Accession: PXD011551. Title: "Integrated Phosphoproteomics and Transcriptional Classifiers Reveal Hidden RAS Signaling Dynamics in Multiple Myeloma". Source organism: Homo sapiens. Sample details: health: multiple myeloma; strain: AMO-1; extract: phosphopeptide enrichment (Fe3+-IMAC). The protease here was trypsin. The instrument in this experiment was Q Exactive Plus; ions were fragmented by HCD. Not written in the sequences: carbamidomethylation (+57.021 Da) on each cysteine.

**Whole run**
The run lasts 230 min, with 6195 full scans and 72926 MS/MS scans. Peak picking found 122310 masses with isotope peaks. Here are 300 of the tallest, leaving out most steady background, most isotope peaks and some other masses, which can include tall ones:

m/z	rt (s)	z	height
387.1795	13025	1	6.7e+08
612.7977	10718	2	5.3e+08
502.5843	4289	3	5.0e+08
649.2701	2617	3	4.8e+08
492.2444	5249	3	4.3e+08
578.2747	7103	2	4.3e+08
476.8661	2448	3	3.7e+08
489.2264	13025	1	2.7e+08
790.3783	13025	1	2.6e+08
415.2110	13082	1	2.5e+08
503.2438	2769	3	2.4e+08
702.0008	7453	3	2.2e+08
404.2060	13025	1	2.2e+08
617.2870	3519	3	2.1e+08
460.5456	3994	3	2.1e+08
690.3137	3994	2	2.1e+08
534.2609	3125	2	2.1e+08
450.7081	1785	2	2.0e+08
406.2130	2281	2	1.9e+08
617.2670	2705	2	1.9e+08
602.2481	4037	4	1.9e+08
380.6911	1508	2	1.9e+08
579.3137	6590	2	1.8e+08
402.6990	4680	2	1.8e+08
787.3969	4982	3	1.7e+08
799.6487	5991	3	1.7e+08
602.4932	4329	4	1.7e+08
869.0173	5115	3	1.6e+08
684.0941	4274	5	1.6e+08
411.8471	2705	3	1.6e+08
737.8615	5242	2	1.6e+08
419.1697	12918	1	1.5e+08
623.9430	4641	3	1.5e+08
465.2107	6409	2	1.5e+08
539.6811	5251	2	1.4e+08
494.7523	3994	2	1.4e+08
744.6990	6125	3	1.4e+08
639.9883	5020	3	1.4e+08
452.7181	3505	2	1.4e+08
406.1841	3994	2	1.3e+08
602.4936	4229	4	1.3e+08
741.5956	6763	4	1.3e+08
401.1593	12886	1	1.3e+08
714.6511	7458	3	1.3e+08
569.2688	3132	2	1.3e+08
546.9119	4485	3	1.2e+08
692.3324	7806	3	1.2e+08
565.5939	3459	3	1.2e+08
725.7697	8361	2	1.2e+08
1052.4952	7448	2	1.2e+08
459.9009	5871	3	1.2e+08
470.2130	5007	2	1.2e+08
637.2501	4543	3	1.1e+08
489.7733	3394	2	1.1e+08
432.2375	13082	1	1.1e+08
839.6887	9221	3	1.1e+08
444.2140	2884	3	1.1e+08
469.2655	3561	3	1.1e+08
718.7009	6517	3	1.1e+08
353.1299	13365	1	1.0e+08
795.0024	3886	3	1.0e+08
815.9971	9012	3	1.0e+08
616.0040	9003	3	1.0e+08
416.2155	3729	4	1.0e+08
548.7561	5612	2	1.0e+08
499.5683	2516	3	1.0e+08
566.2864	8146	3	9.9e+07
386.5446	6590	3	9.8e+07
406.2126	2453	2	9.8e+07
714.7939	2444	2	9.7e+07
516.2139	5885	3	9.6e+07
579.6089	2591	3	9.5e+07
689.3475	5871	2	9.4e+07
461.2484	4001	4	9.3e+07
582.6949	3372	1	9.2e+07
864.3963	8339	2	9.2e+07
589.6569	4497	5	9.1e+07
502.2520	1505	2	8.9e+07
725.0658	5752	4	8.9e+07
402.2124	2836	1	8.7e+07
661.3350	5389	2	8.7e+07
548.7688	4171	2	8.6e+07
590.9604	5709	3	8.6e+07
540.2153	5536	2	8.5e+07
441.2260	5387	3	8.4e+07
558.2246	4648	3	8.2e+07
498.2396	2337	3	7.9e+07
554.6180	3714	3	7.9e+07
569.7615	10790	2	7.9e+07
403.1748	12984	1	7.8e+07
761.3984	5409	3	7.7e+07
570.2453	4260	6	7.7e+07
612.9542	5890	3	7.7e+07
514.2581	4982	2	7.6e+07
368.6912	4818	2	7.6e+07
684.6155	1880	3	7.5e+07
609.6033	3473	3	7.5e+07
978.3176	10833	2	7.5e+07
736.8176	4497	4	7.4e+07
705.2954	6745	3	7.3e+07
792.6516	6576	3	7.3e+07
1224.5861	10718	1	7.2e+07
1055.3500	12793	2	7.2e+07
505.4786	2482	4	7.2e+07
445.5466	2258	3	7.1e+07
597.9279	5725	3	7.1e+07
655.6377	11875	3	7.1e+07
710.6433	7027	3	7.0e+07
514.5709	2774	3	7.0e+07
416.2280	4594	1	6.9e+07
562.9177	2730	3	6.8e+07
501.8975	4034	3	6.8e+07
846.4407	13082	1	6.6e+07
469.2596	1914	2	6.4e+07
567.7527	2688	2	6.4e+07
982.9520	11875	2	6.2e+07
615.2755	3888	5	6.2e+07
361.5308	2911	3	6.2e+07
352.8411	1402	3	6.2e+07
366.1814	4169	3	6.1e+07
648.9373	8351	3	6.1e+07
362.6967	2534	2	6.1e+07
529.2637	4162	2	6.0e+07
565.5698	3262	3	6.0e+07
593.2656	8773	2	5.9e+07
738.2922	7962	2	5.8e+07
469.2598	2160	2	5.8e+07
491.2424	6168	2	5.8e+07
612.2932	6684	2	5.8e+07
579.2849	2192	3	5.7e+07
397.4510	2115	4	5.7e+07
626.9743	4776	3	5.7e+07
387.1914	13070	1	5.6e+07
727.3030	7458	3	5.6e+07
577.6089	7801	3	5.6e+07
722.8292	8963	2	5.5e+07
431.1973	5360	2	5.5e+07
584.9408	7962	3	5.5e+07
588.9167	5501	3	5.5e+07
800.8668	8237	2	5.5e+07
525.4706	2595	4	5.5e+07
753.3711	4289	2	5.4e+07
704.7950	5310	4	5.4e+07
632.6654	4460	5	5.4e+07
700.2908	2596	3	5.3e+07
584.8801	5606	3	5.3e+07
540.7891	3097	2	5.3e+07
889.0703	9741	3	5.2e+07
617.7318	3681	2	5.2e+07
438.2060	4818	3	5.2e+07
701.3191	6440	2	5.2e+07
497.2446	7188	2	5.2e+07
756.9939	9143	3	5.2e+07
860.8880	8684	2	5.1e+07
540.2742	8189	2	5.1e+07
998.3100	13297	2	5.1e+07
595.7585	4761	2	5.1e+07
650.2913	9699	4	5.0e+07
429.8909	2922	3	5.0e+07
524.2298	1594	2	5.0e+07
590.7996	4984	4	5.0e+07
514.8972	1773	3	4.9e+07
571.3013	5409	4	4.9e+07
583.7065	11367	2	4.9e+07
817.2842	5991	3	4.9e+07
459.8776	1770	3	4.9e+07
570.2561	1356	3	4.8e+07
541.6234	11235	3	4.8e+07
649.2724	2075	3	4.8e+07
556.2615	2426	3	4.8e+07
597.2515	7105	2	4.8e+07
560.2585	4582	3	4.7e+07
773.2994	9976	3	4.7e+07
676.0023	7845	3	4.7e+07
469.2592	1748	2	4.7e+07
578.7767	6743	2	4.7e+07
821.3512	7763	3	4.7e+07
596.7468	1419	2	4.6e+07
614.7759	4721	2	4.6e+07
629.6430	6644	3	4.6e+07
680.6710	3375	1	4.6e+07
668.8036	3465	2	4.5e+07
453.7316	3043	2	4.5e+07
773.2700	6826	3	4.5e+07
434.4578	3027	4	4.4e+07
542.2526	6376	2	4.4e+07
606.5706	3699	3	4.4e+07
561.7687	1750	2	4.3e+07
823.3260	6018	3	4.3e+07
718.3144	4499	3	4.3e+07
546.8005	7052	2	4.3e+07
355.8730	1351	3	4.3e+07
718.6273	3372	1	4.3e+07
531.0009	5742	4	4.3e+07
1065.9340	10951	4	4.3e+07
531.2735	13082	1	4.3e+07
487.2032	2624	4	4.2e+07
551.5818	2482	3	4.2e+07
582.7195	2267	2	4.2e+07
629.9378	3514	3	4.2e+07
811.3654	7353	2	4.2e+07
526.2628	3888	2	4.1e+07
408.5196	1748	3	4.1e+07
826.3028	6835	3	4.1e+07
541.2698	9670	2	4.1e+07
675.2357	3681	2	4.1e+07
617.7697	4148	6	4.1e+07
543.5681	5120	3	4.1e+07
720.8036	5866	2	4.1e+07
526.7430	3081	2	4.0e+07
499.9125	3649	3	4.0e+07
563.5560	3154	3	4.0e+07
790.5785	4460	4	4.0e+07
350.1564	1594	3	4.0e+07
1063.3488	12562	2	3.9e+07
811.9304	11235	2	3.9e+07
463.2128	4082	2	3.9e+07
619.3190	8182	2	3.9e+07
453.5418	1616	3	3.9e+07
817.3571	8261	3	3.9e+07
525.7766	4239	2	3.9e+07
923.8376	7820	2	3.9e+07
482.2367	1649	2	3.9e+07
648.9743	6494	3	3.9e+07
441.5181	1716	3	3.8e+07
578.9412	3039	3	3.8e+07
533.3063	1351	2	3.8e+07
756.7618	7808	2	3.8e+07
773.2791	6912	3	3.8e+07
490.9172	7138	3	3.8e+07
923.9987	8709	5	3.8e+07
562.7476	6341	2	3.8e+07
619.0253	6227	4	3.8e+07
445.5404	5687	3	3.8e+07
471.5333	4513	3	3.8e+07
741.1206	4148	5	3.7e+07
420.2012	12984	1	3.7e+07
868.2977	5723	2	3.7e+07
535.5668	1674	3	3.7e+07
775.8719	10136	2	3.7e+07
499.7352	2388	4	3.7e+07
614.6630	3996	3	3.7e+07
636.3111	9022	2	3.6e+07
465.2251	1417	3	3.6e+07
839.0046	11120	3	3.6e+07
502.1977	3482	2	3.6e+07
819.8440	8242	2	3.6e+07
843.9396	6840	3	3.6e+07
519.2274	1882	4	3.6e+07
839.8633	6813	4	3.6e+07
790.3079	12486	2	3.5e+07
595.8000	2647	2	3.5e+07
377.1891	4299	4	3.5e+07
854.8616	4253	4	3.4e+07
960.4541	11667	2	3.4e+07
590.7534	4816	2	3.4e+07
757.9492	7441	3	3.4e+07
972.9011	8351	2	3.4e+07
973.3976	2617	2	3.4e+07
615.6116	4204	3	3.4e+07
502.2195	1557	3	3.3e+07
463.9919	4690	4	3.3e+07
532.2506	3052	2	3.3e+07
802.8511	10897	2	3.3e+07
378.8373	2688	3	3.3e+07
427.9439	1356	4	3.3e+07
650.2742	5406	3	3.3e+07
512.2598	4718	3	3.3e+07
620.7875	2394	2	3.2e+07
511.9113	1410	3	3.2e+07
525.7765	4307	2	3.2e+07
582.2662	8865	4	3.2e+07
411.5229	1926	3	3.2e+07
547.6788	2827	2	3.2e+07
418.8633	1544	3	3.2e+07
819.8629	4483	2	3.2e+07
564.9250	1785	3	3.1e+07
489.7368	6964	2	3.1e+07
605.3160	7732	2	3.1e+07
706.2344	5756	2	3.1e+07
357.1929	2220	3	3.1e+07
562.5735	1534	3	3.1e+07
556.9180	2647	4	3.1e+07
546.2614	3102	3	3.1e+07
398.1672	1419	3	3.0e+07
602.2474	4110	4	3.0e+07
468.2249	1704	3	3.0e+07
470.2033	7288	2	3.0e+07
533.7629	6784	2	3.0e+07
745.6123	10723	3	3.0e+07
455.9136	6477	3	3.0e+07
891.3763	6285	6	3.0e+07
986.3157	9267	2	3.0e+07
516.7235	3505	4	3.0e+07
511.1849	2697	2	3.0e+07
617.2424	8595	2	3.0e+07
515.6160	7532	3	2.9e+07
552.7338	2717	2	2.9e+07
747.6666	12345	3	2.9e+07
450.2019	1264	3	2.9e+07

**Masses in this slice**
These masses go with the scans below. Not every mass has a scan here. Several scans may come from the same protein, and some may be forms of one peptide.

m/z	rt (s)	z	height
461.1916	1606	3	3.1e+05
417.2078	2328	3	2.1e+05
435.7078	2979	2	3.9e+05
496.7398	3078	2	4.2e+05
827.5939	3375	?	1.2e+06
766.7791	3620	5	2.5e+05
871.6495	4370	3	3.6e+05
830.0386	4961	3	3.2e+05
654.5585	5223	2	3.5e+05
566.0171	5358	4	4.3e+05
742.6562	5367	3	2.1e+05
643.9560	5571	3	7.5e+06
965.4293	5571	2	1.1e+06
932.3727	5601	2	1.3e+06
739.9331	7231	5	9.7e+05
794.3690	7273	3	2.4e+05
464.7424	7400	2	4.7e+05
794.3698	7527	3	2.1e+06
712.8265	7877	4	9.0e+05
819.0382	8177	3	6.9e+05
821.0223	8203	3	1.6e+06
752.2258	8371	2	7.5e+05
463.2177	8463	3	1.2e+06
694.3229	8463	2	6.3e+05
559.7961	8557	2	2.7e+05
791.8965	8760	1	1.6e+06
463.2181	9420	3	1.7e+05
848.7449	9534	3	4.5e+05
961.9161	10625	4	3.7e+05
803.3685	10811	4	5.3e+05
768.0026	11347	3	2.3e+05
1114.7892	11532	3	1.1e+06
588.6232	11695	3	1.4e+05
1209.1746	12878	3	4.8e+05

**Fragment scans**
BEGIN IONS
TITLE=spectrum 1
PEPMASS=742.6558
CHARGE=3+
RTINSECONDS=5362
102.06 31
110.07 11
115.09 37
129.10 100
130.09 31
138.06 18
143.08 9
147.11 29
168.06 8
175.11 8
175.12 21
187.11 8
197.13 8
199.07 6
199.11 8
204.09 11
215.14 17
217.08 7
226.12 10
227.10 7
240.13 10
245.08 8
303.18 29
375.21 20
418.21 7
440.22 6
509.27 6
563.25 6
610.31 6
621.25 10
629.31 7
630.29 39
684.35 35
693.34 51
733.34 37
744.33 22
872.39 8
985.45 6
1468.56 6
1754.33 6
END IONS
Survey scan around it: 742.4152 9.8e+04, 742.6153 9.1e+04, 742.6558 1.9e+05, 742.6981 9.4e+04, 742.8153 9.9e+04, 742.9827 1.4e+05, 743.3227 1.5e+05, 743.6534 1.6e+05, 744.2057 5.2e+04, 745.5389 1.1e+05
Fragment assignments: 175.12 is y(1), 303.18 is y(3), 418.21 is y(4), 630.29 is y(6), 744.33 is y(7), 872.39 is y(8), 621.25 is b(10)^2+, 102.06 is imm. E
Match: KPM[+15.9949]KTS[+79.9663]PEMDIQNPDDGAR, 60%; else KPMKT[+79.9663]SPEM[+15.9949]DIQNPDDGAR, 15%; else KPM[+15.9949]KT[+79.9663]SPEMDIQNPDDGAR, 10%
These differ only in where the modification sits.

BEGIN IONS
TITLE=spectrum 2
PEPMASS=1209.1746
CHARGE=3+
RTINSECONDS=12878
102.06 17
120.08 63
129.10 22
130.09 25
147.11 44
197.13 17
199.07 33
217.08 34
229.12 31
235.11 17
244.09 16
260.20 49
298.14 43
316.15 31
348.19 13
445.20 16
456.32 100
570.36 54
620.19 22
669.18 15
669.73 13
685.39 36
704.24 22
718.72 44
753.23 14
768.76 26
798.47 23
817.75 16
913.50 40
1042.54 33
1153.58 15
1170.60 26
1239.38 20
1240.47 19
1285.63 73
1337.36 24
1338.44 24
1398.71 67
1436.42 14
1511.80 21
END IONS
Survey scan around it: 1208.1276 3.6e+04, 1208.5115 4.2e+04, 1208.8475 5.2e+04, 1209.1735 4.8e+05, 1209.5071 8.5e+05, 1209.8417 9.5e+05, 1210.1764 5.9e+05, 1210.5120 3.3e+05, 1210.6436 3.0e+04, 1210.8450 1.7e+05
Fragment assignments: 147.11 is y(1), 260.20 is y(2), 456.32 is y(4), 570.36 is y(5), 685.39 is y(6), 798.47 is y(7), 913.50 is y(8), 1042.54 is y(9), 1170.60 is y(10), 1285.63 is y(11), 1398.71 is y(12), 1511.80 is y(13), 1337.36 is b(14), 1436.42 is b(15), 129.10 is y(1)-H2O, 130.09 is y(1)-NH3, 1153.58 is y(10)-NH3, 1239.38 is b(14)-H3PO4, 1338.44 is b(15)-H3PO4, 197.13 is int(PV), 199.07 is int(SE-H2O), 217.08 is int(SE), 229.12 is int(EV), 235.11 is int(SF), 244.09 is int(DQ), 298.14 is int(EVS-H2O), 316.15 is int(EVS), 348.19 is int(SFI), 102.06 is imm. E, 120.08 is imm. F
Match: TGGGGGAS[+79.9663]GS[+79.9663]DEDEVSEVESFILDQEDLDNPVLK, 55%; else T[+79.9663]GGGGGAS[+79.9663]GSDEDEVSEVESFILDQEDLDNPVLK, 20%; else T[+79.9663]GGGGGASGS[+79.9663]DEDEVSEVESFILDQEDLDNPVLK, 15%
These differ only in where the modification sits.

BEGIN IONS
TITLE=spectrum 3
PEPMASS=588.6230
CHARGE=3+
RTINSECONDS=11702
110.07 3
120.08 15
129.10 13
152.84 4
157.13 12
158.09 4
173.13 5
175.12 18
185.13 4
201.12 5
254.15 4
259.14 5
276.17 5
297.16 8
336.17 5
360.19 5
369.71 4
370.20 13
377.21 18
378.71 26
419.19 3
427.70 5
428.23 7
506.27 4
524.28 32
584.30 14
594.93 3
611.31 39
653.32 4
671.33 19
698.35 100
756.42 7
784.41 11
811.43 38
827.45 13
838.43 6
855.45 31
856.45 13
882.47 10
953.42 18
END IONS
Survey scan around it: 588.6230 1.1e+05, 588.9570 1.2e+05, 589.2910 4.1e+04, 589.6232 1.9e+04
Fragment assignments: 175.12 is y(1), 276.17 is y(2), 377.21 is y(3), 524.28 is y(4), 611.31 is y(5), 698.35 is y(6), 811.43 is y(7), 882.47 is y(8), 953.42 is b(8), 158.09 is y(1)-NH3, 259.14 is y(2)-NH3, 360.19 is y(3)-NH3, 506.27 is y(4)-H2O, 297.16 is y(5)-H2O^2+, 584.30 is b(5)-H3PO4, 671.33 is b(6)-H3PO4, 336.17 is b(6)-H3PO4^2+, 784.41 is b(7)-H3PO4, 855.45 is b(8)-H3PO4, 428.23 is b(8)-H3PO4^2+, 157.13 is int(LA-CO), 173.13 is int(SL-CO), 185.13 is int(LA), 201.12 is int(SL), 120.08 is imm. F
Match: NMRLS[+79.9663]SLALSSFTTR, 70%; else NMRLSS[+79.9663]LALSSFTTR, 30%
These differ only in where the modification sits.

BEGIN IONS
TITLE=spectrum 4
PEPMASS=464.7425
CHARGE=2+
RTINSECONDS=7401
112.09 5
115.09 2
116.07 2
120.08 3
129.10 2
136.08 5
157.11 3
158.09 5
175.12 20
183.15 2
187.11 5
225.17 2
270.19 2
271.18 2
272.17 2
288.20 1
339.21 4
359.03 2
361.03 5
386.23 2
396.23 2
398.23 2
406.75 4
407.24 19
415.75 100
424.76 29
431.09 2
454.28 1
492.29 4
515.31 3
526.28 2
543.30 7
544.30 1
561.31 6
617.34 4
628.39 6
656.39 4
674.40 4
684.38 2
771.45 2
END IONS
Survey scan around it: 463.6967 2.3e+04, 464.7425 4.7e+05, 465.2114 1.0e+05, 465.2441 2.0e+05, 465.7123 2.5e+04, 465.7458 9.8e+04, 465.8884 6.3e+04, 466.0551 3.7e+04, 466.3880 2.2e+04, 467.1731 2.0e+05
Fragment assignments: 175.12 is y(1), 288.20 is y(2), 492.29 is y(4), 270.19 is b(2), 157.11 is y(1)-H2O, 158.09 is y(1)-NH3, 271.18 is y(2)-NH3, 561.31 is y(5)-H3PO4, 674.40 is y(6)-H3PO4, 339.21 is b(3)-H3PO4, 396.23 is b(4)-H3PO4, 543.30 is b(5)-H3PO4, 656.39 is b(6)-H3PO4, 415.75 is p-H3PO4^2+, 112.09 is imm. R-NH3, 120.08 is imm. F
Match: RLS[+79.9663]GFLR, 99%

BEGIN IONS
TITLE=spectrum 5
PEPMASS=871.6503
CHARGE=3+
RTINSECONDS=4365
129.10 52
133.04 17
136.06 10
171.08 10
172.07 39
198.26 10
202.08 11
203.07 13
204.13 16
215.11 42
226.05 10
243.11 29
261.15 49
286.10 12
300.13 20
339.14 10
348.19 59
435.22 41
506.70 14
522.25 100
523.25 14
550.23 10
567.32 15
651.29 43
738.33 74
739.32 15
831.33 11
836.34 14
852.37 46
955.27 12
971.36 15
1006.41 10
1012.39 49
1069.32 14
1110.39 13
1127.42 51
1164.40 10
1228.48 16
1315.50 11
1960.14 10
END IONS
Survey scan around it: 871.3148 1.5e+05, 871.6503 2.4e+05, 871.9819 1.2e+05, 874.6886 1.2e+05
Fragment assignments: 204.13 is y(2), 261.15 is y(3), 348.19 is y(4), 435.22 is y(5), 522.25 is y(6), 651.29 is y(7), 738.33 is y(8), 852.37 is y(9), 1012.39 is y(10), 506.70 is y(10)^2+, 1127.42 is y(11), 1228.48 is y(12), 1315.50 is y(13), 172.07 is b(3), 243.11 is b(4), 300.13 is b(5), 955.27 is b(11), 1069.32 is b(12), 129.10 is y(1)-H2O, 1110.39 is y(11)-NH3, 339.14 is b(6)-H2O, 971.36 is b(12)-H3PO4, 1164.40 is b(13)-H2O, 215.11 is a(4), 202.08 is int(NS), 203.07 is int(DS), 133.04 is imm. C(cam)
Match: GGGAGGNS[+79.9663]DSDNLDSTDCNSESSSGGK isolated at M+1, 55%; else GGGAGGNSDS[+79.9663]DNLDSTDCNSESSSGGK isolated at M+1, 45%
These differ only in where the modification sits.

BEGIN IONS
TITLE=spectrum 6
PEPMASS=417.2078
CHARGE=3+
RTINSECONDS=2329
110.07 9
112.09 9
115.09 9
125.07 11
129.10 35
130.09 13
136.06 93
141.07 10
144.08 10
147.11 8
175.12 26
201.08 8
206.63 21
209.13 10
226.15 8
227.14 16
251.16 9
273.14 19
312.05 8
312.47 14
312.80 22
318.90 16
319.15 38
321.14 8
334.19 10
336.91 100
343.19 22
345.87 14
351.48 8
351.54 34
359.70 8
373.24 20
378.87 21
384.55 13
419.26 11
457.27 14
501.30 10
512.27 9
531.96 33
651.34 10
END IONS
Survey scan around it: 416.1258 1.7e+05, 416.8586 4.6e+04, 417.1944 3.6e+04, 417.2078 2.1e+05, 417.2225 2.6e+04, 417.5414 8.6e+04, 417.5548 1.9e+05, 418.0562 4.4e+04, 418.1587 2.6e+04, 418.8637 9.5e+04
Fragment assignments: 147.11 is y(1), 501.30 is y(4), 251.16 is y(4)^2+, 343.19 is b(2), 129.10 is y(1)-H2O, 130.09 is y(1)-NH3, 651.34 is b(5)-H3PO4, 384.55 is p-H3PO4^3+, 112.09 is imm. R-NH3
Match: RWPQT[+79.9663]PKEK, 90%

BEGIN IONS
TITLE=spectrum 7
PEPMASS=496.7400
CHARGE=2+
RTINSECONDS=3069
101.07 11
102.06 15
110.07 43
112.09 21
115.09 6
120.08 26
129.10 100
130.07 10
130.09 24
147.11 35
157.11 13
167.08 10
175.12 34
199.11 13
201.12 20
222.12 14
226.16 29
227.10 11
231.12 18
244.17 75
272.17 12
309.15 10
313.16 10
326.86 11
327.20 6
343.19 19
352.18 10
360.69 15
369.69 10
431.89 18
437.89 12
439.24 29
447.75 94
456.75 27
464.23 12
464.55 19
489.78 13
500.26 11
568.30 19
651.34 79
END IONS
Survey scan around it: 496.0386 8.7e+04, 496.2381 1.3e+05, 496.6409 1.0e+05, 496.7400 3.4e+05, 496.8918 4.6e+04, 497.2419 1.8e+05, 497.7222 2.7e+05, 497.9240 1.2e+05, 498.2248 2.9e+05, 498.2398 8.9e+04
Relative to scan 6, this peptide measures about 257.14 Da lighter. Shared peaks include that scan's b(2) and y(1). Shifted by that mass: scan 6's y(4) to 244.17 (y(2) here).
Fragment assignments: 147.11 is y(1), 244.17 is y(2), 343.19 is b(2), 568.30 is b(4), 129.10 is y(1)-H2O, 130.09 is y(1)-NH3, 226.16 is y(2)-H2O, 327.20 is y(3)-H3PO4, 651.34 is b(5)-H3PO4, 447.75 is p-H3PO4^2+, 101.07 is imm. Q, 112.09 is imm. R-NH3
Match: RWPQT[+79.9663]PK, 99%

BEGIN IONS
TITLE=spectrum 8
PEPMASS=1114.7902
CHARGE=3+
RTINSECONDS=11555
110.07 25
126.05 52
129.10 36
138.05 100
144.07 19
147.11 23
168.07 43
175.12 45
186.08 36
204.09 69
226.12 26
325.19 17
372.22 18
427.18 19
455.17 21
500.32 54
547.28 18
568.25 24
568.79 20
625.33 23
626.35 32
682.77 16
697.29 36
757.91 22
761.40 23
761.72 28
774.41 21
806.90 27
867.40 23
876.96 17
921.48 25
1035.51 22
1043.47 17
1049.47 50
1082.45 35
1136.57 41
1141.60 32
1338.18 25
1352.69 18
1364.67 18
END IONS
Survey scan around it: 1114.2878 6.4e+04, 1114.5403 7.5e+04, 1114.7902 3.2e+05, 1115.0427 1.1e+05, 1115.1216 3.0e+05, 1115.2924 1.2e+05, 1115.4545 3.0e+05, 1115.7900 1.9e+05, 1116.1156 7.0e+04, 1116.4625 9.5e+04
Fragment assignments: 175.12 is y(1), 547.28 is y(4), 774.41 is y(6), 921.48 is y(7), 1035.51 is y(8), 1136.57 is y(9), 568.79 is y(9)^2+, 625.33 is y(10)^2+, 1364.67 is y(11), 455.17 is b(4), 568.25 is b(5), 697.29 is b(6), 867.40 is b(8), 427.18 is a(4), 110.07 is imm. H
Match: MADHLEGLS[+79.9663]S[+79.9663]DDEETSTDITNFNLEKDR, 15%; else MADHLEGLSS[+79.9663]DDEETS[+79.9663]TDITNFNLEKDR, 10%; else MADHLEGLSS[+79.9663]DDEET[+79.9663]STDITNFNLEKDR, 10%; else MADHLEGLS[+79.9663]SDDEETS[+79.9663]TDITNFNLEKDR, 10%
These differ only in where the modification sits.

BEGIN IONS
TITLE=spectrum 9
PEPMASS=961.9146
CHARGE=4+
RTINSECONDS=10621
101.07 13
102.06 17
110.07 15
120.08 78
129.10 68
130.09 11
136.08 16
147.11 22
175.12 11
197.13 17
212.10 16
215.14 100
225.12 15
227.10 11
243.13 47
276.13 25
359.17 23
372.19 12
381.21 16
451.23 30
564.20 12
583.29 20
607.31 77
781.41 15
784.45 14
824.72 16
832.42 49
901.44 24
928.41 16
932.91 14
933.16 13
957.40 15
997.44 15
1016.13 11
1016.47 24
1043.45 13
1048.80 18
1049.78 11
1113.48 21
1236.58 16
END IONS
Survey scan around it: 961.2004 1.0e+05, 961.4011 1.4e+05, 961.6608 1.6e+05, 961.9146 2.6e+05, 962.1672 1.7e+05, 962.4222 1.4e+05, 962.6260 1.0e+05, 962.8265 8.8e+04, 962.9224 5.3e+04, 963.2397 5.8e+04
Fragment assignments: 147.11 is y(1), 381.21 is y(3), 607.31 is y(5), 832.42 is y(7), 997.44 is y(25)^3+, 1048.80 is y(27)^3+, 243.13 is b(2), 129.10 is y(1)-H2O, 130.09 is y(1)-NH3, 901.44 is y(8)-H3PO4, 451.23 is y(8)-H3PO4^2+, 225.12 is b(2)-H2O, 372.19 is b(3)-H2O, 102.06 is a(1), 215.14 is a(2), 227.10 is int(PE), 276.13 is int(FQ), 101.07 is imm. Q, 110.07 is imm. H, 120.08 is imm. F
Match: ELFQT[+79.9663]PGHTEESMTDDKITEVSCKS[+79.9663]PQPESFK isolated at M+2, 45%; else ELFQTPGHTEES[+79.9663]MTDDKITEVSCKS[+79.9663]PQPESFK isolated at M+2, 15%; else ELFQTPGHTEESMTDDKITEVS[+79.9663]CKS[+79.9663]PQPESFK isolated at M+2, 10%; else ELFQTPGHT[+79.9663]EESMTDDKITEVSCKS[+79.9663]PQPESFK isolated at M+2, 5%
These differ only in where the modification sits.

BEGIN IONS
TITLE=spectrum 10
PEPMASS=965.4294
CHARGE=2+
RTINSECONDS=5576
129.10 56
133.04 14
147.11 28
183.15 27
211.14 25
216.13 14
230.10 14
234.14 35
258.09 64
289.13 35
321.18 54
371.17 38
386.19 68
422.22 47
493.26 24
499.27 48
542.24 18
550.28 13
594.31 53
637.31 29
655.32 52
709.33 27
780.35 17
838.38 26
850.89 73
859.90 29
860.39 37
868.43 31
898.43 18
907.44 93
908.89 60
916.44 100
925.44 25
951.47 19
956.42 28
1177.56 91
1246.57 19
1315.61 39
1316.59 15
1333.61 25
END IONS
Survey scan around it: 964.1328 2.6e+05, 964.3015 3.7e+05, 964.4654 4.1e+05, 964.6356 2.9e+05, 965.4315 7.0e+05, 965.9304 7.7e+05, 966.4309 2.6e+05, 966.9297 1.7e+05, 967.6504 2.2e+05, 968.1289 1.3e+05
Fragment assignments: 147.11 is y(1), 234.14 is y(2), 321.18 is y(3), 422.22 is y(4), 493.26 is y(5), 594.31 is y(6), 709.33 is y(7), 838.38 is y(8), 951.47 is y(9), 1177.56 is y(11), 780.35 is y(14)^2+, 908.89 is y(16)^2+, 211.14 is b(2), 371.17 is b(3), 499.27 is b(4), 129.10 is y(1)-H2O, 216.13 is y(2)-H2O, 1246.57 is y(12)-H3PO4, 1333.61 is y(13)-H3PO4, 859.90 is y(16)-H3PO4^2+, 655.32 is b(6)-H3PO4, 183.15 is a(2), 916.44 is p-H3PO4^2+, 956.42 is p-H2O^2+, 230.10 is int(PC-CO), 258.09 is int(PC), 289.13 is int(CK), 386.19 is int(PCK), 133.04 is imm. C(cam)
Match: IPCKSS[+79.9663]PELEDTATSSK, 85%; else IPCKS[+79.9663]SPELEDTATSSK, 15%
These differ only in where the modification sits.

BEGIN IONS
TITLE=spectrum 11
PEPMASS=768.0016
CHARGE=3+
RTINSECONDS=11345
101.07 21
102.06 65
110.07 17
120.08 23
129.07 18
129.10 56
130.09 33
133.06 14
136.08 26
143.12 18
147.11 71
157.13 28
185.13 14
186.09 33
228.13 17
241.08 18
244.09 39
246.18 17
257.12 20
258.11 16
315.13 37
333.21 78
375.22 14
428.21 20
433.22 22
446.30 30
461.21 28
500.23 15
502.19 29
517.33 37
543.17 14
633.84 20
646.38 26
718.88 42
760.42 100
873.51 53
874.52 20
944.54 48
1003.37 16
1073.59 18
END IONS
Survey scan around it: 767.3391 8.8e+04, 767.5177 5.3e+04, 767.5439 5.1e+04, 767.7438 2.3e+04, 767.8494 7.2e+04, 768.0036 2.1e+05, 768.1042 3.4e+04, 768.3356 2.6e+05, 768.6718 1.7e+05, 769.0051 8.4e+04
Fragment assignments: 147.11 is y(1), 246.18 is y(2), 333.21 is y(3), 446.30 is y(4), 517.33 is y(5), 646.38 is y(6), 760.42 is y(7), 873.51 is y(8), 944.54 is y(9), 1073.59 is y(10), 129.07 is b(2), 186.09 is b(3), 257.12 is b(4), 461.21 is b(6), 129.10 is y(1)-H2O, 130.09 is y(1)-NH3, 500.23 is b(7)-H2O, 1003.37 is b(12)-H3PO4, 101.07 is a(2), 433.22 is a(6), 157.13 is int(AI-CO), 185.13 is int(AI), 228.13 is int(IN), 244.09 is int(DQ), 258.11 is int(QE), 315.13 is int(NEA), 428.21 is int(EAIN), 102.06 is imm. E, 120.08 is imm. F
Match: AGGAGFGT[+79.9663]DGDDQEAINEAISVK, 99%

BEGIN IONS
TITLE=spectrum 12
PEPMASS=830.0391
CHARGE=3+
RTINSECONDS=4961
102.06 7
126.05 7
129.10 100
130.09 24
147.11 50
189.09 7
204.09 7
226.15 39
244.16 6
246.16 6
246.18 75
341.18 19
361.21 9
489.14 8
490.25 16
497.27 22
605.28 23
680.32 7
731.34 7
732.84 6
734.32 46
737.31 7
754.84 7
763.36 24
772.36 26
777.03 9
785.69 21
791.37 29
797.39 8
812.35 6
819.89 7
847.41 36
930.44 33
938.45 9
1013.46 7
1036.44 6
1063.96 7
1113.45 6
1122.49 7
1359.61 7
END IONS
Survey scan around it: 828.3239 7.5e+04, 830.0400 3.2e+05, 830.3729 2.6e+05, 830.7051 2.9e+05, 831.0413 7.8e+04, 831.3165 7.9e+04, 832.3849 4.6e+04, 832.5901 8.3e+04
Fragment assignments: 147.11 is y(1), 246.18 is y(2), 361.21 is y(3), 490.25 is y(4), 605.28 is y(5), 734.32 is y(6), 847.41 is y(7), 226.15 is b(2), 341.18 is b(3), 497.27 is b(5), 680.32 is b(13)^2+, 129.10 is y(1)-H2O, 130.09 is y(1)-NH3, 930.44 is y(8)-H3PO4, 772.36 is b(15)-H3PO4^2+, 812.35 is b(15)-H2O^2+, 1113.45 is b(20)-NH3^2+, 189.09 is int(ST), 489.14 is int(EDED), 102.06 is imm. E
Match: KPDGVKESTESSNTT[+79.9663]IEDEDVK, 35%; else KPDGVKESTESS[+79.9663]NTTIEDEDVK, 15%; else KPDGVKESTES[+79.9663]SNTTIEDEDVK, 15%; else KPDGVKESTESSNT[+79.9663]TIEDEDVK, 15%
These differ only in where the modification sits.

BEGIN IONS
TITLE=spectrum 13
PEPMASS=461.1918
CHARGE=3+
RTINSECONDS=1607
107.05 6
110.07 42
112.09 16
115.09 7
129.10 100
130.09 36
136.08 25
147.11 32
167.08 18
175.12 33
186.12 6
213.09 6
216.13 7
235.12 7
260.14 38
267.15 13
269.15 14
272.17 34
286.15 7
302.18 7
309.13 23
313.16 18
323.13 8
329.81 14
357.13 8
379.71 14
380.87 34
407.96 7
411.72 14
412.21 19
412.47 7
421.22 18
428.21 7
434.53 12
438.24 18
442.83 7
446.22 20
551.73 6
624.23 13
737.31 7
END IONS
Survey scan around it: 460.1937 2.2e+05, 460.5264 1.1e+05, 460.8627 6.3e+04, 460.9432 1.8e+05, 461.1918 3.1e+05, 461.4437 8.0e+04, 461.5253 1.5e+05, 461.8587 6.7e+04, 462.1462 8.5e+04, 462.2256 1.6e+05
Fragment assignments: 147.11 is y(1), 624.23 is y(5), 737.31 is y(6), 323.13 is b(5)^2+, 129.10 is y(1)-H2O, 130.09 is y(1)-NH3, 216.13 is y(2)-H2O, 313.16 is b(3)-H3PO4, 110.07 is imm. H, 112.09 is imm. R-NH3
Match: SRS[+79.9663]PHLDDCSK, 50%; else S[+79.9663]RSPHLDDCSK, 40%
These differ only in where the modification sits.

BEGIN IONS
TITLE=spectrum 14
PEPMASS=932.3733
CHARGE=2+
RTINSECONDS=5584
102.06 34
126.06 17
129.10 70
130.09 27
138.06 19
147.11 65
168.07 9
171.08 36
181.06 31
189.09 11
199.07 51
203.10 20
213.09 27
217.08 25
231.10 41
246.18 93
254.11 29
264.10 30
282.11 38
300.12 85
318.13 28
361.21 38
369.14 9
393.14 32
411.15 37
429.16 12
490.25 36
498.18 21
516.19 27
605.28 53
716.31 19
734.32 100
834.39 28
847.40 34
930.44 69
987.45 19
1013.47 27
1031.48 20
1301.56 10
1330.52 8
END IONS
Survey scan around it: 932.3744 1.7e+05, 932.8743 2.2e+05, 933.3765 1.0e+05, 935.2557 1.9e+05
Fragment assignments: 147.11 is y(1), 246.18 is y(2), 361.21 is y(3), 490.25 is y(4), 605.28 is y(5), 734.32 is y(6), 847.40 is y(7), 217.08 is b(2), 318.13 is b(3), 129.10 is y(1)-H2O, 130.09 is y(1)-NH3, 716.31 is y(6)-H2O, 930.44 is y(8)-H3PO4, 1031.48 is y(9)-H3PO4, 199.07 is b(2)-H2O, 300.12 is b(3)-H2O, 429.16 is b(4)-H2O, 516.19 is b(5)-H2O, 102.06 is a(1), 189.09 is a(2), 203.10 is int(TE-CO), 213.09 is int(TE-H2O), 231.10 is int(TE)
Match: ESTESSNTT[+79.9663]IEDEDVK, 80%; else ESTESSNT[+79.9663]TIEDEDVK, 15%
These differ only in where the modification sits.

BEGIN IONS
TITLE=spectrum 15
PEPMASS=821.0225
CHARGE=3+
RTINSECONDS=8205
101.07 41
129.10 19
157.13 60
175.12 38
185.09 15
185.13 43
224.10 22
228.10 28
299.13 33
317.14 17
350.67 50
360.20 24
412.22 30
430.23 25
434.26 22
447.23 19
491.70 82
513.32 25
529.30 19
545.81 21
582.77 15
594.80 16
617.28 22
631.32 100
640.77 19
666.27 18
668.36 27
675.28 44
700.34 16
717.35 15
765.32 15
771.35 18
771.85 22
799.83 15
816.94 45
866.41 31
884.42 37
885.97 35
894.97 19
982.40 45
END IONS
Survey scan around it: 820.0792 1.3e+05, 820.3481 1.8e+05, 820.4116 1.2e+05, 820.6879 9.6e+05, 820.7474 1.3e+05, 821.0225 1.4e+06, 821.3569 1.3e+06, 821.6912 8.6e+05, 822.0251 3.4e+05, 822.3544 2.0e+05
Fragment assignments: 175.12 is y(1), 513.32 is y(4), 434.26 is y(7)^2+, 594.80 is y(10)^2+, 717.35 is y(13)^2+, 317.14 is b(3), 545.81 is y(10)-H3PO4^2+, 668.36 is y(13)-H3PO4^2+, 816.94 is y(16)-H3PO4^2+, 299.13 is b(3)-H2O, 101.07 is imm. Q
Match: TSQCSS[+79.9663]PSLSASPGS[+79.9663]PTRPQIR, 75%; else TSQCS[+79.9663]SPSLSASPGS[+79.9663]PTRPQIR, 10%
These differ only in where the modification sits.

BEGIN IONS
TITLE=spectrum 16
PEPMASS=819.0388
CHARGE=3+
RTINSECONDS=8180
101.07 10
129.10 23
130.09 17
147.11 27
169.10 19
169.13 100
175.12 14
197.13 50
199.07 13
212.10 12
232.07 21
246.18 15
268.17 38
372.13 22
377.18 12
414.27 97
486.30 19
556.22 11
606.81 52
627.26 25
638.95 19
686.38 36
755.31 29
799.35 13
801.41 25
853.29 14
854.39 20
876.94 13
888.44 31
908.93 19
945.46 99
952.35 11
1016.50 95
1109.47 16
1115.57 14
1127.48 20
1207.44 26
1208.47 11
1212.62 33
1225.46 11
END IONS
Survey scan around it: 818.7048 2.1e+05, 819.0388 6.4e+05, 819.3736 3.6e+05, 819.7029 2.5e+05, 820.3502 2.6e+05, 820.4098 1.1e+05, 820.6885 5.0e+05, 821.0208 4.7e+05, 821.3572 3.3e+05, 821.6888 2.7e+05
Fragment assignments: 175.12 is y(1), 486.30 is y(4), 908.93 is y(17)-H3PO4^2+, 101.07 is a(1)
Match: QPVSEPPADQVASDM[+15.9949]PHS[+79.9663]PTLR, 50%; else QPVSEPPADQVAS[+79.9663]DM[+15.9949]PHSPTLR, 10%
These differ only in where the modification sits.

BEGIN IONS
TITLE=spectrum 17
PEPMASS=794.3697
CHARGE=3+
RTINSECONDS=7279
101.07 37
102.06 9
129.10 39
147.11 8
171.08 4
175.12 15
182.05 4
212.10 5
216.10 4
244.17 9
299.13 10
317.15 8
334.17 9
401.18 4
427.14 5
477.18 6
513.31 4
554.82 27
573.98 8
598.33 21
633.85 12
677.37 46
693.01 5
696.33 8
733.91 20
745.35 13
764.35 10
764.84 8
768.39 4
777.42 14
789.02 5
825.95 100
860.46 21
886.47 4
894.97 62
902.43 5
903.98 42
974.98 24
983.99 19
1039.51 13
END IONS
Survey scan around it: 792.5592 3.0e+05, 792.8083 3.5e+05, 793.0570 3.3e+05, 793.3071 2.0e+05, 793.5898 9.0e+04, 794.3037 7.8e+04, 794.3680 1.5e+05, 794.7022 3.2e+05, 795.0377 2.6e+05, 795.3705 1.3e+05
Fragment assignments: 175.12 is y(1), 513.31 is y(4), 554.82 is y(10)^2+, 598.33 is y(11)^2+, 633.85 is y(12)^2+, 677.37 is y(13)^2+, 733.91 is y(14)^2+, 777.42 is y(15)^2+, 825.95 is y(16)^2+, 317.15 is b(3), 477.18 is b(4), 860.46 is y(17)-H3PO4^2+, 903.98 is y(18)-H3PO4^2+, 983.99 is y(19)-H3PO4^2+, 171.08 is b(2)-H2O, 299.13 is b(3)-H2O, 216.10 is int(SQ), 101.07 is imm. Q
Match: TSQCSS[+79.9663]PSLSASPGSPTRPQIR, 98%

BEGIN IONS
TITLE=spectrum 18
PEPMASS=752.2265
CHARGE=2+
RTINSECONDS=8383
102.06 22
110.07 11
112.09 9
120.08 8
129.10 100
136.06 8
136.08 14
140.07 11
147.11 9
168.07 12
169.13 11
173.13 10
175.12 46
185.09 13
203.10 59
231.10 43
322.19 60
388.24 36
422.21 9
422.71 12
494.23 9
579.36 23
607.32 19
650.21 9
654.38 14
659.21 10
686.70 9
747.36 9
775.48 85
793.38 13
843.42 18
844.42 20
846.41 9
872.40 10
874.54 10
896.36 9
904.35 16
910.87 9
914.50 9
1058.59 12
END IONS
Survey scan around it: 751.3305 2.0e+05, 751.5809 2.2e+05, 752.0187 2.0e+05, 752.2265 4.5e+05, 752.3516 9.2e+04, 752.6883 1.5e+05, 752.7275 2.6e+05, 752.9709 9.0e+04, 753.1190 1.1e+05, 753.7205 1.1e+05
Fragment assignments: 147.11 is y(1), 231.10 is b(2), 129.10 is y(1)-H2O, 203.10 is a(2), 102.06 is imm. E
Match: TEQEDS[+79.9663]S[+79.9663]CMEK, 30%

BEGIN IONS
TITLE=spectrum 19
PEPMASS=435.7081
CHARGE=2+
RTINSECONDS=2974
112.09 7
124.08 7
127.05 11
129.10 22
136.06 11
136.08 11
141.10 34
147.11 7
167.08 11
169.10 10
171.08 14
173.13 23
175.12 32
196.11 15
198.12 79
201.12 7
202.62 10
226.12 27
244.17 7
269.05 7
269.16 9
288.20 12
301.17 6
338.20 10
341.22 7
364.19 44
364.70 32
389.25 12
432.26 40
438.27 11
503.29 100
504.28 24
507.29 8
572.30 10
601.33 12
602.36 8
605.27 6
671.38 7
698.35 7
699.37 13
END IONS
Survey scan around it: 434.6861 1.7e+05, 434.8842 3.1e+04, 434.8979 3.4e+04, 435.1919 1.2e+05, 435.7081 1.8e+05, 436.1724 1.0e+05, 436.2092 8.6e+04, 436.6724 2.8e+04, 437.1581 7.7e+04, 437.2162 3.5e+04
Fragment assignments: 175.12 is y(1), 432.26 is y(4), 503.29 is y(5), 602.36 is y(6), 269.05 is b(2), 671.38 is y(7)-H3PO4, 171.08 is b(2)-H3PO4, 112.09 is imm. R-NH3
Match: TS[+79.9663]VAGTVR, 80%; else T[+79.9663]SVAGTVR, 15%
These differ only in where the modification sits.

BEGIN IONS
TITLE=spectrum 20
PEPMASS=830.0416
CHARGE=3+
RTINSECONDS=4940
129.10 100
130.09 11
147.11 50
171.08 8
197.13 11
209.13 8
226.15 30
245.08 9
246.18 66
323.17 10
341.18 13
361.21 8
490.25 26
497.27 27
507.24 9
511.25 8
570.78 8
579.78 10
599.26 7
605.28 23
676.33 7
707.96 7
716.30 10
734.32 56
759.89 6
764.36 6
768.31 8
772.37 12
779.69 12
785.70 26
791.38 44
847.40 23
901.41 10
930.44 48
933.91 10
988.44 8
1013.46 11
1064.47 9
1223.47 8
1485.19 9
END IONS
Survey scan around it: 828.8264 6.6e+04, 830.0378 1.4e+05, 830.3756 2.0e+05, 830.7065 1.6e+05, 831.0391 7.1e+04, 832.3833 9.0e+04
Fragment assignments: 147.11 is y(1), 246.18 is y(2), 361.21 is y(3), 490.25 is y(4), 605.28 is y(5), 734.32 is y(6), 847.40 is y(7), 226.15 is b(2), 341.18 is b(3), 497.27 is b(5), 579.78 is b(11)^2+, 129.10 is y(1)-H2O, 130.09 is y(1)-NH3, 716.30 is y(6)-H2O, 930.44 is y(8)-H3PO4, 209.13 is b(2)-NH3, 323.17 is b(3)-H2O, 570.78 is b(11)-H2O^2+, 772.37 is b(15)-H3PO4^2+, 933.91 is b(17)-NH3^2+, 245.08 is int(ED)
Match: KPDGVKESTESSNTT[+79.9663]IEDEDVK, 35%; else KPDGVKESTESS[+79.9663]NTTIEDEDVK, 20%; else KPDGVKESTESSNT[+79.9663]TIEDEDVK, 15%; else KPDGVKESTES[+79.9663]SNTTIEDEDVK, 15%
These differ only in where the modification sits.

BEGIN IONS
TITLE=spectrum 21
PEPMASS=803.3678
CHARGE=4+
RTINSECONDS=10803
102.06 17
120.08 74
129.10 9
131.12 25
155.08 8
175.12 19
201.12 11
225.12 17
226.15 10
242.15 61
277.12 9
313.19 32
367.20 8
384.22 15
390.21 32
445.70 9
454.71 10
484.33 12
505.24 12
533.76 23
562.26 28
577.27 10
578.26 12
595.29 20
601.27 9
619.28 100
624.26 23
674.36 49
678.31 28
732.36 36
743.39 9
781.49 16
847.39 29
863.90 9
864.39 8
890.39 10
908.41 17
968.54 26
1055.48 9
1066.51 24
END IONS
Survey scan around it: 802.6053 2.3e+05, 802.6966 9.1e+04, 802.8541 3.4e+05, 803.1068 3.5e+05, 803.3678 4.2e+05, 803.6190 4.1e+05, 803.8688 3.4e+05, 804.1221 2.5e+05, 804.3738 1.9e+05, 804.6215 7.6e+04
Fragment assignments: 175.12 is y(1), 674.36 is y(6), 1066.51 is y(9), 533.76 is y(9)^2+, 863.90 is y(15)^2+, 595.29 is b(5), 908.41 is b(8), 454.71 is b(8)^2+, 1055.48 is b(9), 968.54 is y(9)-H3PO4, 577.27 is b(5)-H2O, 578.26 is b(5)-NH3, 890.39 is b(8)-H2O, 445.70 is b(8)-H2O^2+, 619.28 is b(11)-H2O^2+, 201.12 is int(VT), 226.15 is int(PK), 277.12 is int(FE), 102.06 is imm. E, 120.08 is imm. F
Match: QSHLEPDTFEATQDDMVTVPKS[+79.9663]PPAYAR, 90%

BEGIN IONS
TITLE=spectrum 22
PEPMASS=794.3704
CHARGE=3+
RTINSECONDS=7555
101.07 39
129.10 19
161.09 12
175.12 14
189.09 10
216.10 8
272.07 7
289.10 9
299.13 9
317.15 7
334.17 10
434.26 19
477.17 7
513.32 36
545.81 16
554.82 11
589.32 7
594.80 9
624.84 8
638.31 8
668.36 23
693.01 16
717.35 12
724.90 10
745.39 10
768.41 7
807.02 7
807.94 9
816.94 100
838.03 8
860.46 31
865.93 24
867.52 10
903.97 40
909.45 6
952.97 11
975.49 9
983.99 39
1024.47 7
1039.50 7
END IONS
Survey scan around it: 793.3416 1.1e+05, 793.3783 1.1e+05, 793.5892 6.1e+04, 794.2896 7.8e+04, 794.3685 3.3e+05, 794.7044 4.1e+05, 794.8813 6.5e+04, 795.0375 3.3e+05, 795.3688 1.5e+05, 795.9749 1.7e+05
The same precursor as scan 17, but 5 min later. A modification may sit on another residue here, which would move the fragments between the two sites. The peaks in common include that scan's b(3), b(4), y(1) and y(4).
Fragment assignments: 175.12 is y(1), 513.32 is y(4), 867.52 is y(7), 434.26 is y(7)^2+, 594.80 is y(10)^2+, 638.31 is y(11)^2+, 717.35 is y(13)^2+, 865.93 is y(16)^2+, 909.45 is y(17)^2+, 952.97 is y(18)^2+, 189.09 is b(2), 317.15 is b(3), 477.17 is b(4), 545.81 is y(10)-H3PO4^2+, 589.32 is y(11)-H3PO4^2+, 624.84 is y(12)-H3PO4^2+, 668.36 is y(13)-H3PO4^2+, 724.90 is y(14)-H3PO4^2+, 768.41 is y(15)-H3PO4^2+, 816.94 is y(16)-H3PO4^2+, 860.46 is y(17)-H3PO4^2+, 903.97 is y(18)-H3PO4^2+, 983.99 is y(19)-H3PO4^2+, 1024.47 is y(19)-NH3^2+, 299.13 is b(3)-H2O, 161.09 is a(2), 216.10 is int(SQ), 289.10 is int(QC), 101.07 is imm. Q
Match: TSQCSSPSLSASPGS[+79.9663]PTRPQIR, 90%; else TSQCSSPSLSAS[+79.9663]PGSPTRPQIR, 5%
These differ only in where the modification sits.

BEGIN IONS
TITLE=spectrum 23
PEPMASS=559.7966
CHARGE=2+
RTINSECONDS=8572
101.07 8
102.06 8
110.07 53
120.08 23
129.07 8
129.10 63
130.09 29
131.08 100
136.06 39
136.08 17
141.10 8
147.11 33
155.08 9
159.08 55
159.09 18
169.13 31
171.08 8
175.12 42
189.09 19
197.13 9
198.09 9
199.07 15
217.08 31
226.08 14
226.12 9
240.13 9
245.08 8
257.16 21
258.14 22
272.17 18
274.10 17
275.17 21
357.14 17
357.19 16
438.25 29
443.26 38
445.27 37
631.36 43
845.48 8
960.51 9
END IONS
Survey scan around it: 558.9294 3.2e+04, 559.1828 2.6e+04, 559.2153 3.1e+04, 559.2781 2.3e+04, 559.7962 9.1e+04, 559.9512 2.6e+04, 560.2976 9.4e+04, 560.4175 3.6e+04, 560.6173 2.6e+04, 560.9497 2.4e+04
Fragment assignments: 147.11 is y(1), 275.17 is y(2), 445.27 is y(4), 631.36 is y(5), 845.48 is y(7), 960.51 is y(8), 159.08 is b(2), 274.10 is b(3), 129.10 is y(1)-H2O, 130.09 is y(1)-NH3, 257.16 is y(2)-H2O, 258.14 is y(2)-NH3, 357.14 is b(4)-H2O, 131.08 is a(2), 189.09 is int(DT-CO), 199.07 is int(DT-H2O), 217.08 is int(DT), 357.19 is int(LWG), 101.07 is imm. Q, 159.09 is imm. W
Match: SADTLWGIQK, 99%

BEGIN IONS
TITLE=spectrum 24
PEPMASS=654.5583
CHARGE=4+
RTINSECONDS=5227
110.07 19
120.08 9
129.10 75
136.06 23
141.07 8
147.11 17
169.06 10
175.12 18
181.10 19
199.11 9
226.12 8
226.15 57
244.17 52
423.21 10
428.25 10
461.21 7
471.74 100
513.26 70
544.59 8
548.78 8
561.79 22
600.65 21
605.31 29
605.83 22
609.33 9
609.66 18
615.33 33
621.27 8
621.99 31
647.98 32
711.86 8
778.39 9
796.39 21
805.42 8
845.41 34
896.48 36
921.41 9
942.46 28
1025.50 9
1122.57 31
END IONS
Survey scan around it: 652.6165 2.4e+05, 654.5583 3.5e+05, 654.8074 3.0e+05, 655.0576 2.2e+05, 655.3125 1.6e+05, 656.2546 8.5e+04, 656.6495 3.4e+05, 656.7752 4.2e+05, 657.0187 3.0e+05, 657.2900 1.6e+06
Fragment assignments: 147.11 is y(1), 896.48 is y(8), 1122.57 is y(10), 561.79 is y(10)^2+, 711.86 is y(13)^2+, 129.10 is y(1)-H2O, 110.07 is imm. H
Match: KTHSAASSS[+79.9663]QGASVNPEPLHSSLDK, 15%; else KTHSAAS[+79.9663]SSQGASVNPEPLHSSLDK, 10%; else KTHSAASS[+79.9663]SQGASVNPEPLHSSLDK, 10%; else KTHS[+79.9663]AASSSQGASVNPEPLHSSLDK, 10%
These differ only in where the modification sits.

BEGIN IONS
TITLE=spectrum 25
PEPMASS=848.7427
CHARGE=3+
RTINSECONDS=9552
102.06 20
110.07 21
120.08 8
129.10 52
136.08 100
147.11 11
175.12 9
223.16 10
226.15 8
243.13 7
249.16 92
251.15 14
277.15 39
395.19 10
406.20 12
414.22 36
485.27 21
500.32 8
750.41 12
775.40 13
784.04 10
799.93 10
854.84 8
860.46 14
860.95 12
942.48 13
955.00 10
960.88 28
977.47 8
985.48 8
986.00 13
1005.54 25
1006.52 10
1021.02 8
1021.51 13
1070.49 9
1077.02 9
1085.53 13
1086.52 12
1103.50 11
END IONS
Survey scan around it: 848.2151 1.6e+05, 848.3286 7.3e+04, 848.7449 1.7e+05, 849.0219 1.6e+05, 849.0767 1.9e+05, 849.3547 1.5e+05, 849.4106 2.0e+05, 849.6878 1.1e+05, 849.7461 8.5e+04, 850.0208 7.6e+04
Fragment assignments: 147.11 is y(1), 485.27 is y(5), 1103.50 is y(11), 277.15 is b(2), 406.20 is b(3), 129.10 is y(1)-H2O, 226.15 is y(2)-H2O, 750.41 is y(8)-H3PO4, 1005.54 is y(11)-H3PO4, 775.40 is y(17)-H3PO4^2+, 860.46 is y(19)-H3PO4^2+, 985.48 is y(21)-H3PO4^2+, 1021.02 is y(22)-H3PO4^2+, 1085.53 is y(23)-H3PO4^2+, 1070.49 is b(21)-NH3^2+, 249.16 is a(2), 243.13 is int(LE), 102.06 is imm. E, 136.08 is imm. Y
Match: YLEASYGLGQGSSKPASPVS[+79.9663]PSGPK, 80%; else YLEASYGLGQGSSKPAS[+79.9663]PVSPSGPK, 5%
These differ only in where the modification sits.

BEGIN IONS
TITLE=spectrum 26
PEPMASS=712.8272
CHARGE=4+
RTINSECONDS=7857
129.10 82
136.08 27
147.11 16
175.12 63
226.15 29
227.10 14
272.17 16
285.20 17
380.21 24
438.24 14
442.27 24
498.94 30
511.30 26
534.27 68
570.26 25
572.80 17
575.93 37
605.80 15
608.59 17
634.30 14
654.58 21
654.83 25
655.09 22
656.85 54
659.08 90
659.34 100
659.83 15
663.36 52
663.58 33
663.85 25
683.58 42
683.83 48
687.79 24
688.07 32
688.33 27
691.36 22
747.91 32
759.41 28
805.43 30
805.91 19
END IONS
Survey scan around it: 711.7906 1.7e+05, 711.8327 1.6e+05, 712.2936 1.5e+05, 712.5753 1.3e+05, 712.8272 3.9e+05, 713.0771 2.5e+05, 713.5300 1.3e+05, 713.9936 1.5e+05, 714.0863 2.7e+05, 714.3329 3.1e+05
Fragment assignments: 175.12 is y(1), 534.27 is y(4), 759.41 is y(6), 380.21 is y(6)^2+, 572.80 is y(9)^2+, 656.85 is y(11)^2+, 438.24 is y(11)^3+, 285.20 is b(2), 511.30 is b(4), 691.36 is y(12)-H3PO4^2+, 747.91 is y(13)-H3PO4^2+, 688.07 is p-H3PO4^4+, 136.08 is imm. Y, 688.33 is p-H3PO4^4+ isotope
Match: KRPEPSS[+79.9663]DYDLS[+79.9663]PAKQEPKPFDR isolated at M+1, 45%; else KRPEPS[+79.9663]SDYDLS[+79.9663]PAKQEPKPFDR isolated at M+1, 30%; else KRPEPSSDY[+79.9663]DLS[+79.9663]PAKQEPKPFDR isolated at M+1, 15%
These differ only in where the modification sits.

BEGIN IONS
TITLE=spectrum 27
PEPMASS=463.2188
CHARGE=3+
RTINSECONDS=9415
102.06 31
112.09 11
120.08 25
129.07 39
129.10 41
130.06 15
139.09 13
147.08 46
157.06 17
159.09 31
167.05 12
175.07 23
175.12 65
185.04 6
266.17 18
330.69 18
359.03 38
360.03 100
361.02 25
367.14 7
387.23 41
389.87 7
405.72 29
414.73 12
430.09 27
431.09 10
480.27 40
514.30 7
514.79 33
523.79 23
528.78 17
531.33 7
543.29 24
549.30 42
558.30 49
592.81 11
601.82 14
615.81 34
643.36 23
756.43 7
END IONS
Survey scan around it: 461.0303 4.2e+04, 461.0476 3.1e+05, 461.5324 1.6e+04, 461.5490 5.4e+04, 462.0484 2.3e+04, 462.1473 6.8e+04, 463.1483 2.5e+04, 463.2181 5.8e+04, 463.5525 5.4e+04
Fragment assignments: 175.12 is y(1), 531.33 is y(4), 266.17 is y(4)^2+, 330.69 is y(5)^2+, 387.23 is y(6)^2+, 480.27 is y(7)^2+, 523.79 is y(8)^2+, 175.07 is b(2), 514.30 is y(4)-NH3, 643.36 is y(5)-NH3, 756.43 is y(6)-NH3, 514.79 is y(8)-H2O^2+, 558.30 is y(9)-H3PO4^2+, 601.82 is y(10)-H3PO4^2+, 157.06 is b(2)-H2O, 147.08 is a(2), 102.06 is imm. E, 112.09 is imm. R-NH3, 159.09 is imm. W
Match: SSS[+79.9663]SWIESLRR, 70%; else SSSS[+79.9663]WIESLRR, 25%
These differ only in where the modification sits.

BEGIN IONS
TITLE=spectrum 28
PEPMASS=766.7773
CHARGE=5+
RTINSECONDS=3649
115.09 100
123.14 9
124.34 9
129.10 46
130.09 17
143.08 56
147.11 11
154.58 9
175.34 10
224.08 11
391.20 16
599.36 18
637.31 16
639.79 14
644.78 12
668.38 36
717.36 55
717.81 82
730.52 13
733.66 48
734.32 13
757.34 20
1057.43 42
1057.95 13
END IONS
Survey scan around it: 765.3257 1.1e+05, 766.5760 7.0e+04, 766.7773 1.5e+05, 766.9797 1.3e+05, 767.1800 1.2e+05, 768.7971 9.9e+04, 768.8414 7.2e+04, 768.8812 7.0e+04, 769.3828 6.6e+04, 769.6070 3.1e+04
Fragment assignments: nothing assigned
Match: unidentified

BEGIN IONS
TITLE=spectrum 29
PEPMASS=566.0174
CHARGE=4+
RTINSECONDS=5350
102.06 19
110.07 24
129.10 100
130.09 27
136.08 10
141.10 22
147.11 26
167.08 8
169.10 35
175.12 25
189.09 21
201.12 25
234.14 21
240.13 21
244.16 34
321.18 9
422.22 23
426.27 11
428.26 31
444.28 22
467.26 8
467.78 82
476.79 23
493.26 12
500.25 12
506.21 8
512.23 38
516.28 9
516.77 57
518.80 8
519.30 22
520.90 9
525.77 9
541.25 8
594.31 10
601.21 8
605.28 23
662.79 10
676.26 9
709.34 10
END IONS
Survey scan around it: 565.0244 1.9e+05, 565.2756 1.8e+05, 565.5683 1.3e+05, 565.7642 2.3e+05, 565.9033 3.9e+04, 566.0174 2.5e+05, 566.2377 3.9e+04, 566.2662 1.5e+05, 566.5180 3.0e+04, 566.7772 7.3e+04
Fragment assignments: 147.11 is y(1), 234.14 is y(2), 321.18 is y(3), 422.22 is y(4), 493.26 is y(5), 594.31 is y(6), 709.34 is y(7), 444.28 is b(4), 129.10 is y(1)-H2O, 130.09 is y(1)-NH3, 426.27 is b(4)-H2O, 102.06 is imm. E
Match: TTKIPCKSS[+79.9663]PELEDTATSSK isolated at M+1, 70%; else TTKIPCKS[+79.9663]SPELEDTATSSK isolated at M+1, 20%
These differ only in where the modification sits.

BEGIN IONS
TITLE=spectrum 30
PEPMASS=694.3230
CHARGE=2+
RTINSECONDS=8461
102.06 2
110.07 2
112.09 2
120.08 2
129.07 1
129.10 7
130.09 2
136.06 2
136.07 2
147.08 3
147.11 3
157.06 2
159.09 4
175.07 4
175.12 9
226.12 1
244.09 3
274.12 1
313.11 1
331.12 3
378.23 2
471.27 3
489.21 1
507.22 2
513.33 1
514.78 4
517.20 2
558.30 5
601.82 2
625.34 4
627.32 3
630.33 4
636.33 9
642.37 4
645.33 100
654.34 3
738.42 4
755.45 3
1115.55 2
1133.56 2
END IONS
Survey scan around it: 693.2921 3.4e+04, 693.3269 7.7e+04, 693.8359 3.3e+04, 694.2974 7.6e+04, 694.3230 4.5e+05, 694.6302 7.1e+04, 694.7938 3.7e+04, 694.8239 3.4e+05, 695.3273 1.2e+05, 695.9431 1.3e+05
Fragment assignments: 175.12 is y(1), 175.07 is b(2), 513.33 is y(4)-H3PO4, 642.37 is y(5)-H3PO4, 755.45 is y(6)-H3PO4, 378.23 is y(6)-H3PO4^2+, 471.27 is y(7)-H3PO4^2+, 514.78 is y(8)-H3PO4^2+, 558.30 is y(9)-H3PO4^2+, 601.82 is y(10)-H3PO4^2+, 157.06 is b(2)-H2O, 244.09 is b(3)-H2O, 331.12 is b(4)-H2O, 517.20 is b(5)-H2O, 1115.55 is b(10)-H3PO4, 147.08 is a(2), 645.33 is p-H3PO4^2+, 274.12 is int(SW), 102.06 is imm. E, 112.09 is imm. R-NH3, 159.09 is imm. W
Match: SSSSWIES[+79.9663]LRR, 99%

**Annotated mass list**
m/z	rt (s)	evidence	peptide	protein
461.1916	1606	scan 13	SRS[+79.9663]PHLDDCSK (site uncertain)	CASP8AP2
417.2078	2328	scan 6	RWPQT[+79.9663]PKEK	MKI67
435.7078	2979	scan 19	TS[+79.9663]VAGTVR (site uncertain)	SIRT1
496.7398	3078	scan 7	RWPQT[+79.9663]PK	MKI67
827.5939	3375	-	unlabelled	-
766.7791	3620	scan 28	unlabelled	-
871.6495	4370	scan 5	GGGAGGNS[+79.9663]DSDNLDSTDCNSESSSGGK isolated at M+1 (site uncertain)	ANKHD1
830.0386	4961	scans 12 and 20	KPDGVKESTESSNTT[+79.9663]IEDEDVK (only a guess)	CAMK2D, if the peptide is right
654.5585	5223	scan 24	KTHSAASSS[+79.9663]QGASVNPEPLHSSLDK (only a guess)	TSC1, if the peptide is right
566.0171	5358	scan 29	TTKIPCKSS[+79.9663]PELEDTATSSK isolated at M+1 (site uncertain)	MKI67
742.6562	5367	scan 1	KPM[+15.9949]KTS[+79.9663]PEMDIQNPDDGAR (site uncertain)	MKI67
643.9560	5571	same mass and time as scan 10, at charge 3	IPCKSS[+79.9663]PELEDTATSSK (site uncertain)	MKI67
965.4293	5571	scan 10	IPCKSS[+79.9663]PELEDTATSSK (site uncertain)	MKI67
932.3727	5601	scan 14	ESTESSNTT[+79.9663]IEDEDVK (site uncertain)	CAMK2D
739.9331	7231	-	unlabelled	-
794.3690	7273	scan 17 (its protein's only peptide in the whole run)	TSQCSS[+79.9663]PSLSASPGSPTRPQIR	ZEB1 (rests on one peptide)
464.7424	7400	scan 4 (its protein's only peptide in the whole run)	RLS[+79.9663]GFLR	RIOX2 (rests on one peptide)
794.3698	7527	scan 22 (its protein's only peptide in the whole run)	TSQCSSPSLSASPGS[+79.9663]PTRPQIR (site uncertain)	ZEB1 (rests on one peptide)
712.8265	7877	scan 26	KRPEPSS[+79.9663]DYDLS[+79.9663]PAKQEPKPFDR isolated at M+1 (site uncertain)	BCOR
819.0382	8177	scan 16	QPVSEPPADQVASDM[+15.9949]PHS[+79.9663]PTLR (uncertain)	BCOR, if the peptide is right
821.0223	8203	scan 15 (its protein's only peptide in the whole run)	TSQCSS[+79.9663]PSLSASPGS[+79.9663]PTRPQIR (site uncertain)	ZEB1 (rests on one peptide)
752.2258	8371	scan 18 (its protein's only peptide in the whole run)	TEQEDS[+79.9663]S[+79.9663]CMEK (only a guess)	SOX6, if the peptide is right (rests on one peptide)
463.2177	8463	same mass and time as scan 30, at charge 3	SSSSWIES[+79.9663]LRR	ATP8B2
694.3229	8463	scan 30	SSSSWIES[+79.9663]LRR	ATP8B2
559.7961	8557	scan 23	SADTLWGIQK	LDHA
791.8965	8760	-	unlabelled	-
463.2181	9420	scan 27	SSS[+79.9663]SWIESLRR (site uncertain)	ATP8B2
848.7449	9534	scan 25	YLEASYGLGQGSSKPASPVS[+79.9663]PSGPK (site uncertain)	SH2D3C
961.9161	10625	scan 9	ELFQT[+79.9663]PGHTEESMTDDKITEVSCKS[+79.9663]PQPESFK isolated at M+2 (only a guess)	MKI67, if the peptide is right
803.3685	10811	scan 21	QSHLEPDTFEATQDDMVTVPKS[+79.9663]PPAYAR	SH2D3C
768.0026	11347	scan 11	AGGAGFGT[+79.9663]DGDDQEAINEAISVK	SIRT1
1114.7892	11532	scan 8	MADHLEGLS[+79.9663]S[+79.9663]DDEETSTDITNFNLEKDR (only a guess)	PAXBP1, if the peptide is right
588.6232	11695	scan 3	NMRLS[+79.9663]SLALSSFTTR (site uncertain)	ATP8B2
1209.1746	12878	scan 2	TGGGGGAS[+79.9663]GS[+79.9663]DEDEVSEVESFILDQEDLDNPVLK (site uncertain)	ANKHD1

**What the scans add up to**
- Scans 1, 6, 7, 10 and 29: 5 peptides of Proliferation marker protein Ki-67 (MKI67, P46013). These scans cover residues 2301-2309, 2820-2839 and 3123-3141 of its 3256 residues. Scan 9 may belong here too.
- Scans 2 and 5: 2 peptides of Ankyrin repeat and KH domain-containing protein 1 (ANKHD1, Q8IWZ3). These scans cover residues 86-119 and 1584-1610 of its 2542 residues.
- Scans 3, 27 and 30: 2 peptides of Phospholipid-transporting ATPase ID (ATP8B2, P98198). These scans cover residues 1165-1190 of its 1209 residues.
- Scans 11 and 19: 2 peptides of NAD-dependent protein deacetylase sirtuin-1 (SIRT1, Q96EB6). These scans cover residues 614-621 and 712-734 of its 747 residues.
- Scans 21 and 25: 2 peptides of SH2 domain-containing protein 3C (SH2D3C, Q8N5H7). These scans cover residues 42-69 and 327-351 of its 860 residues.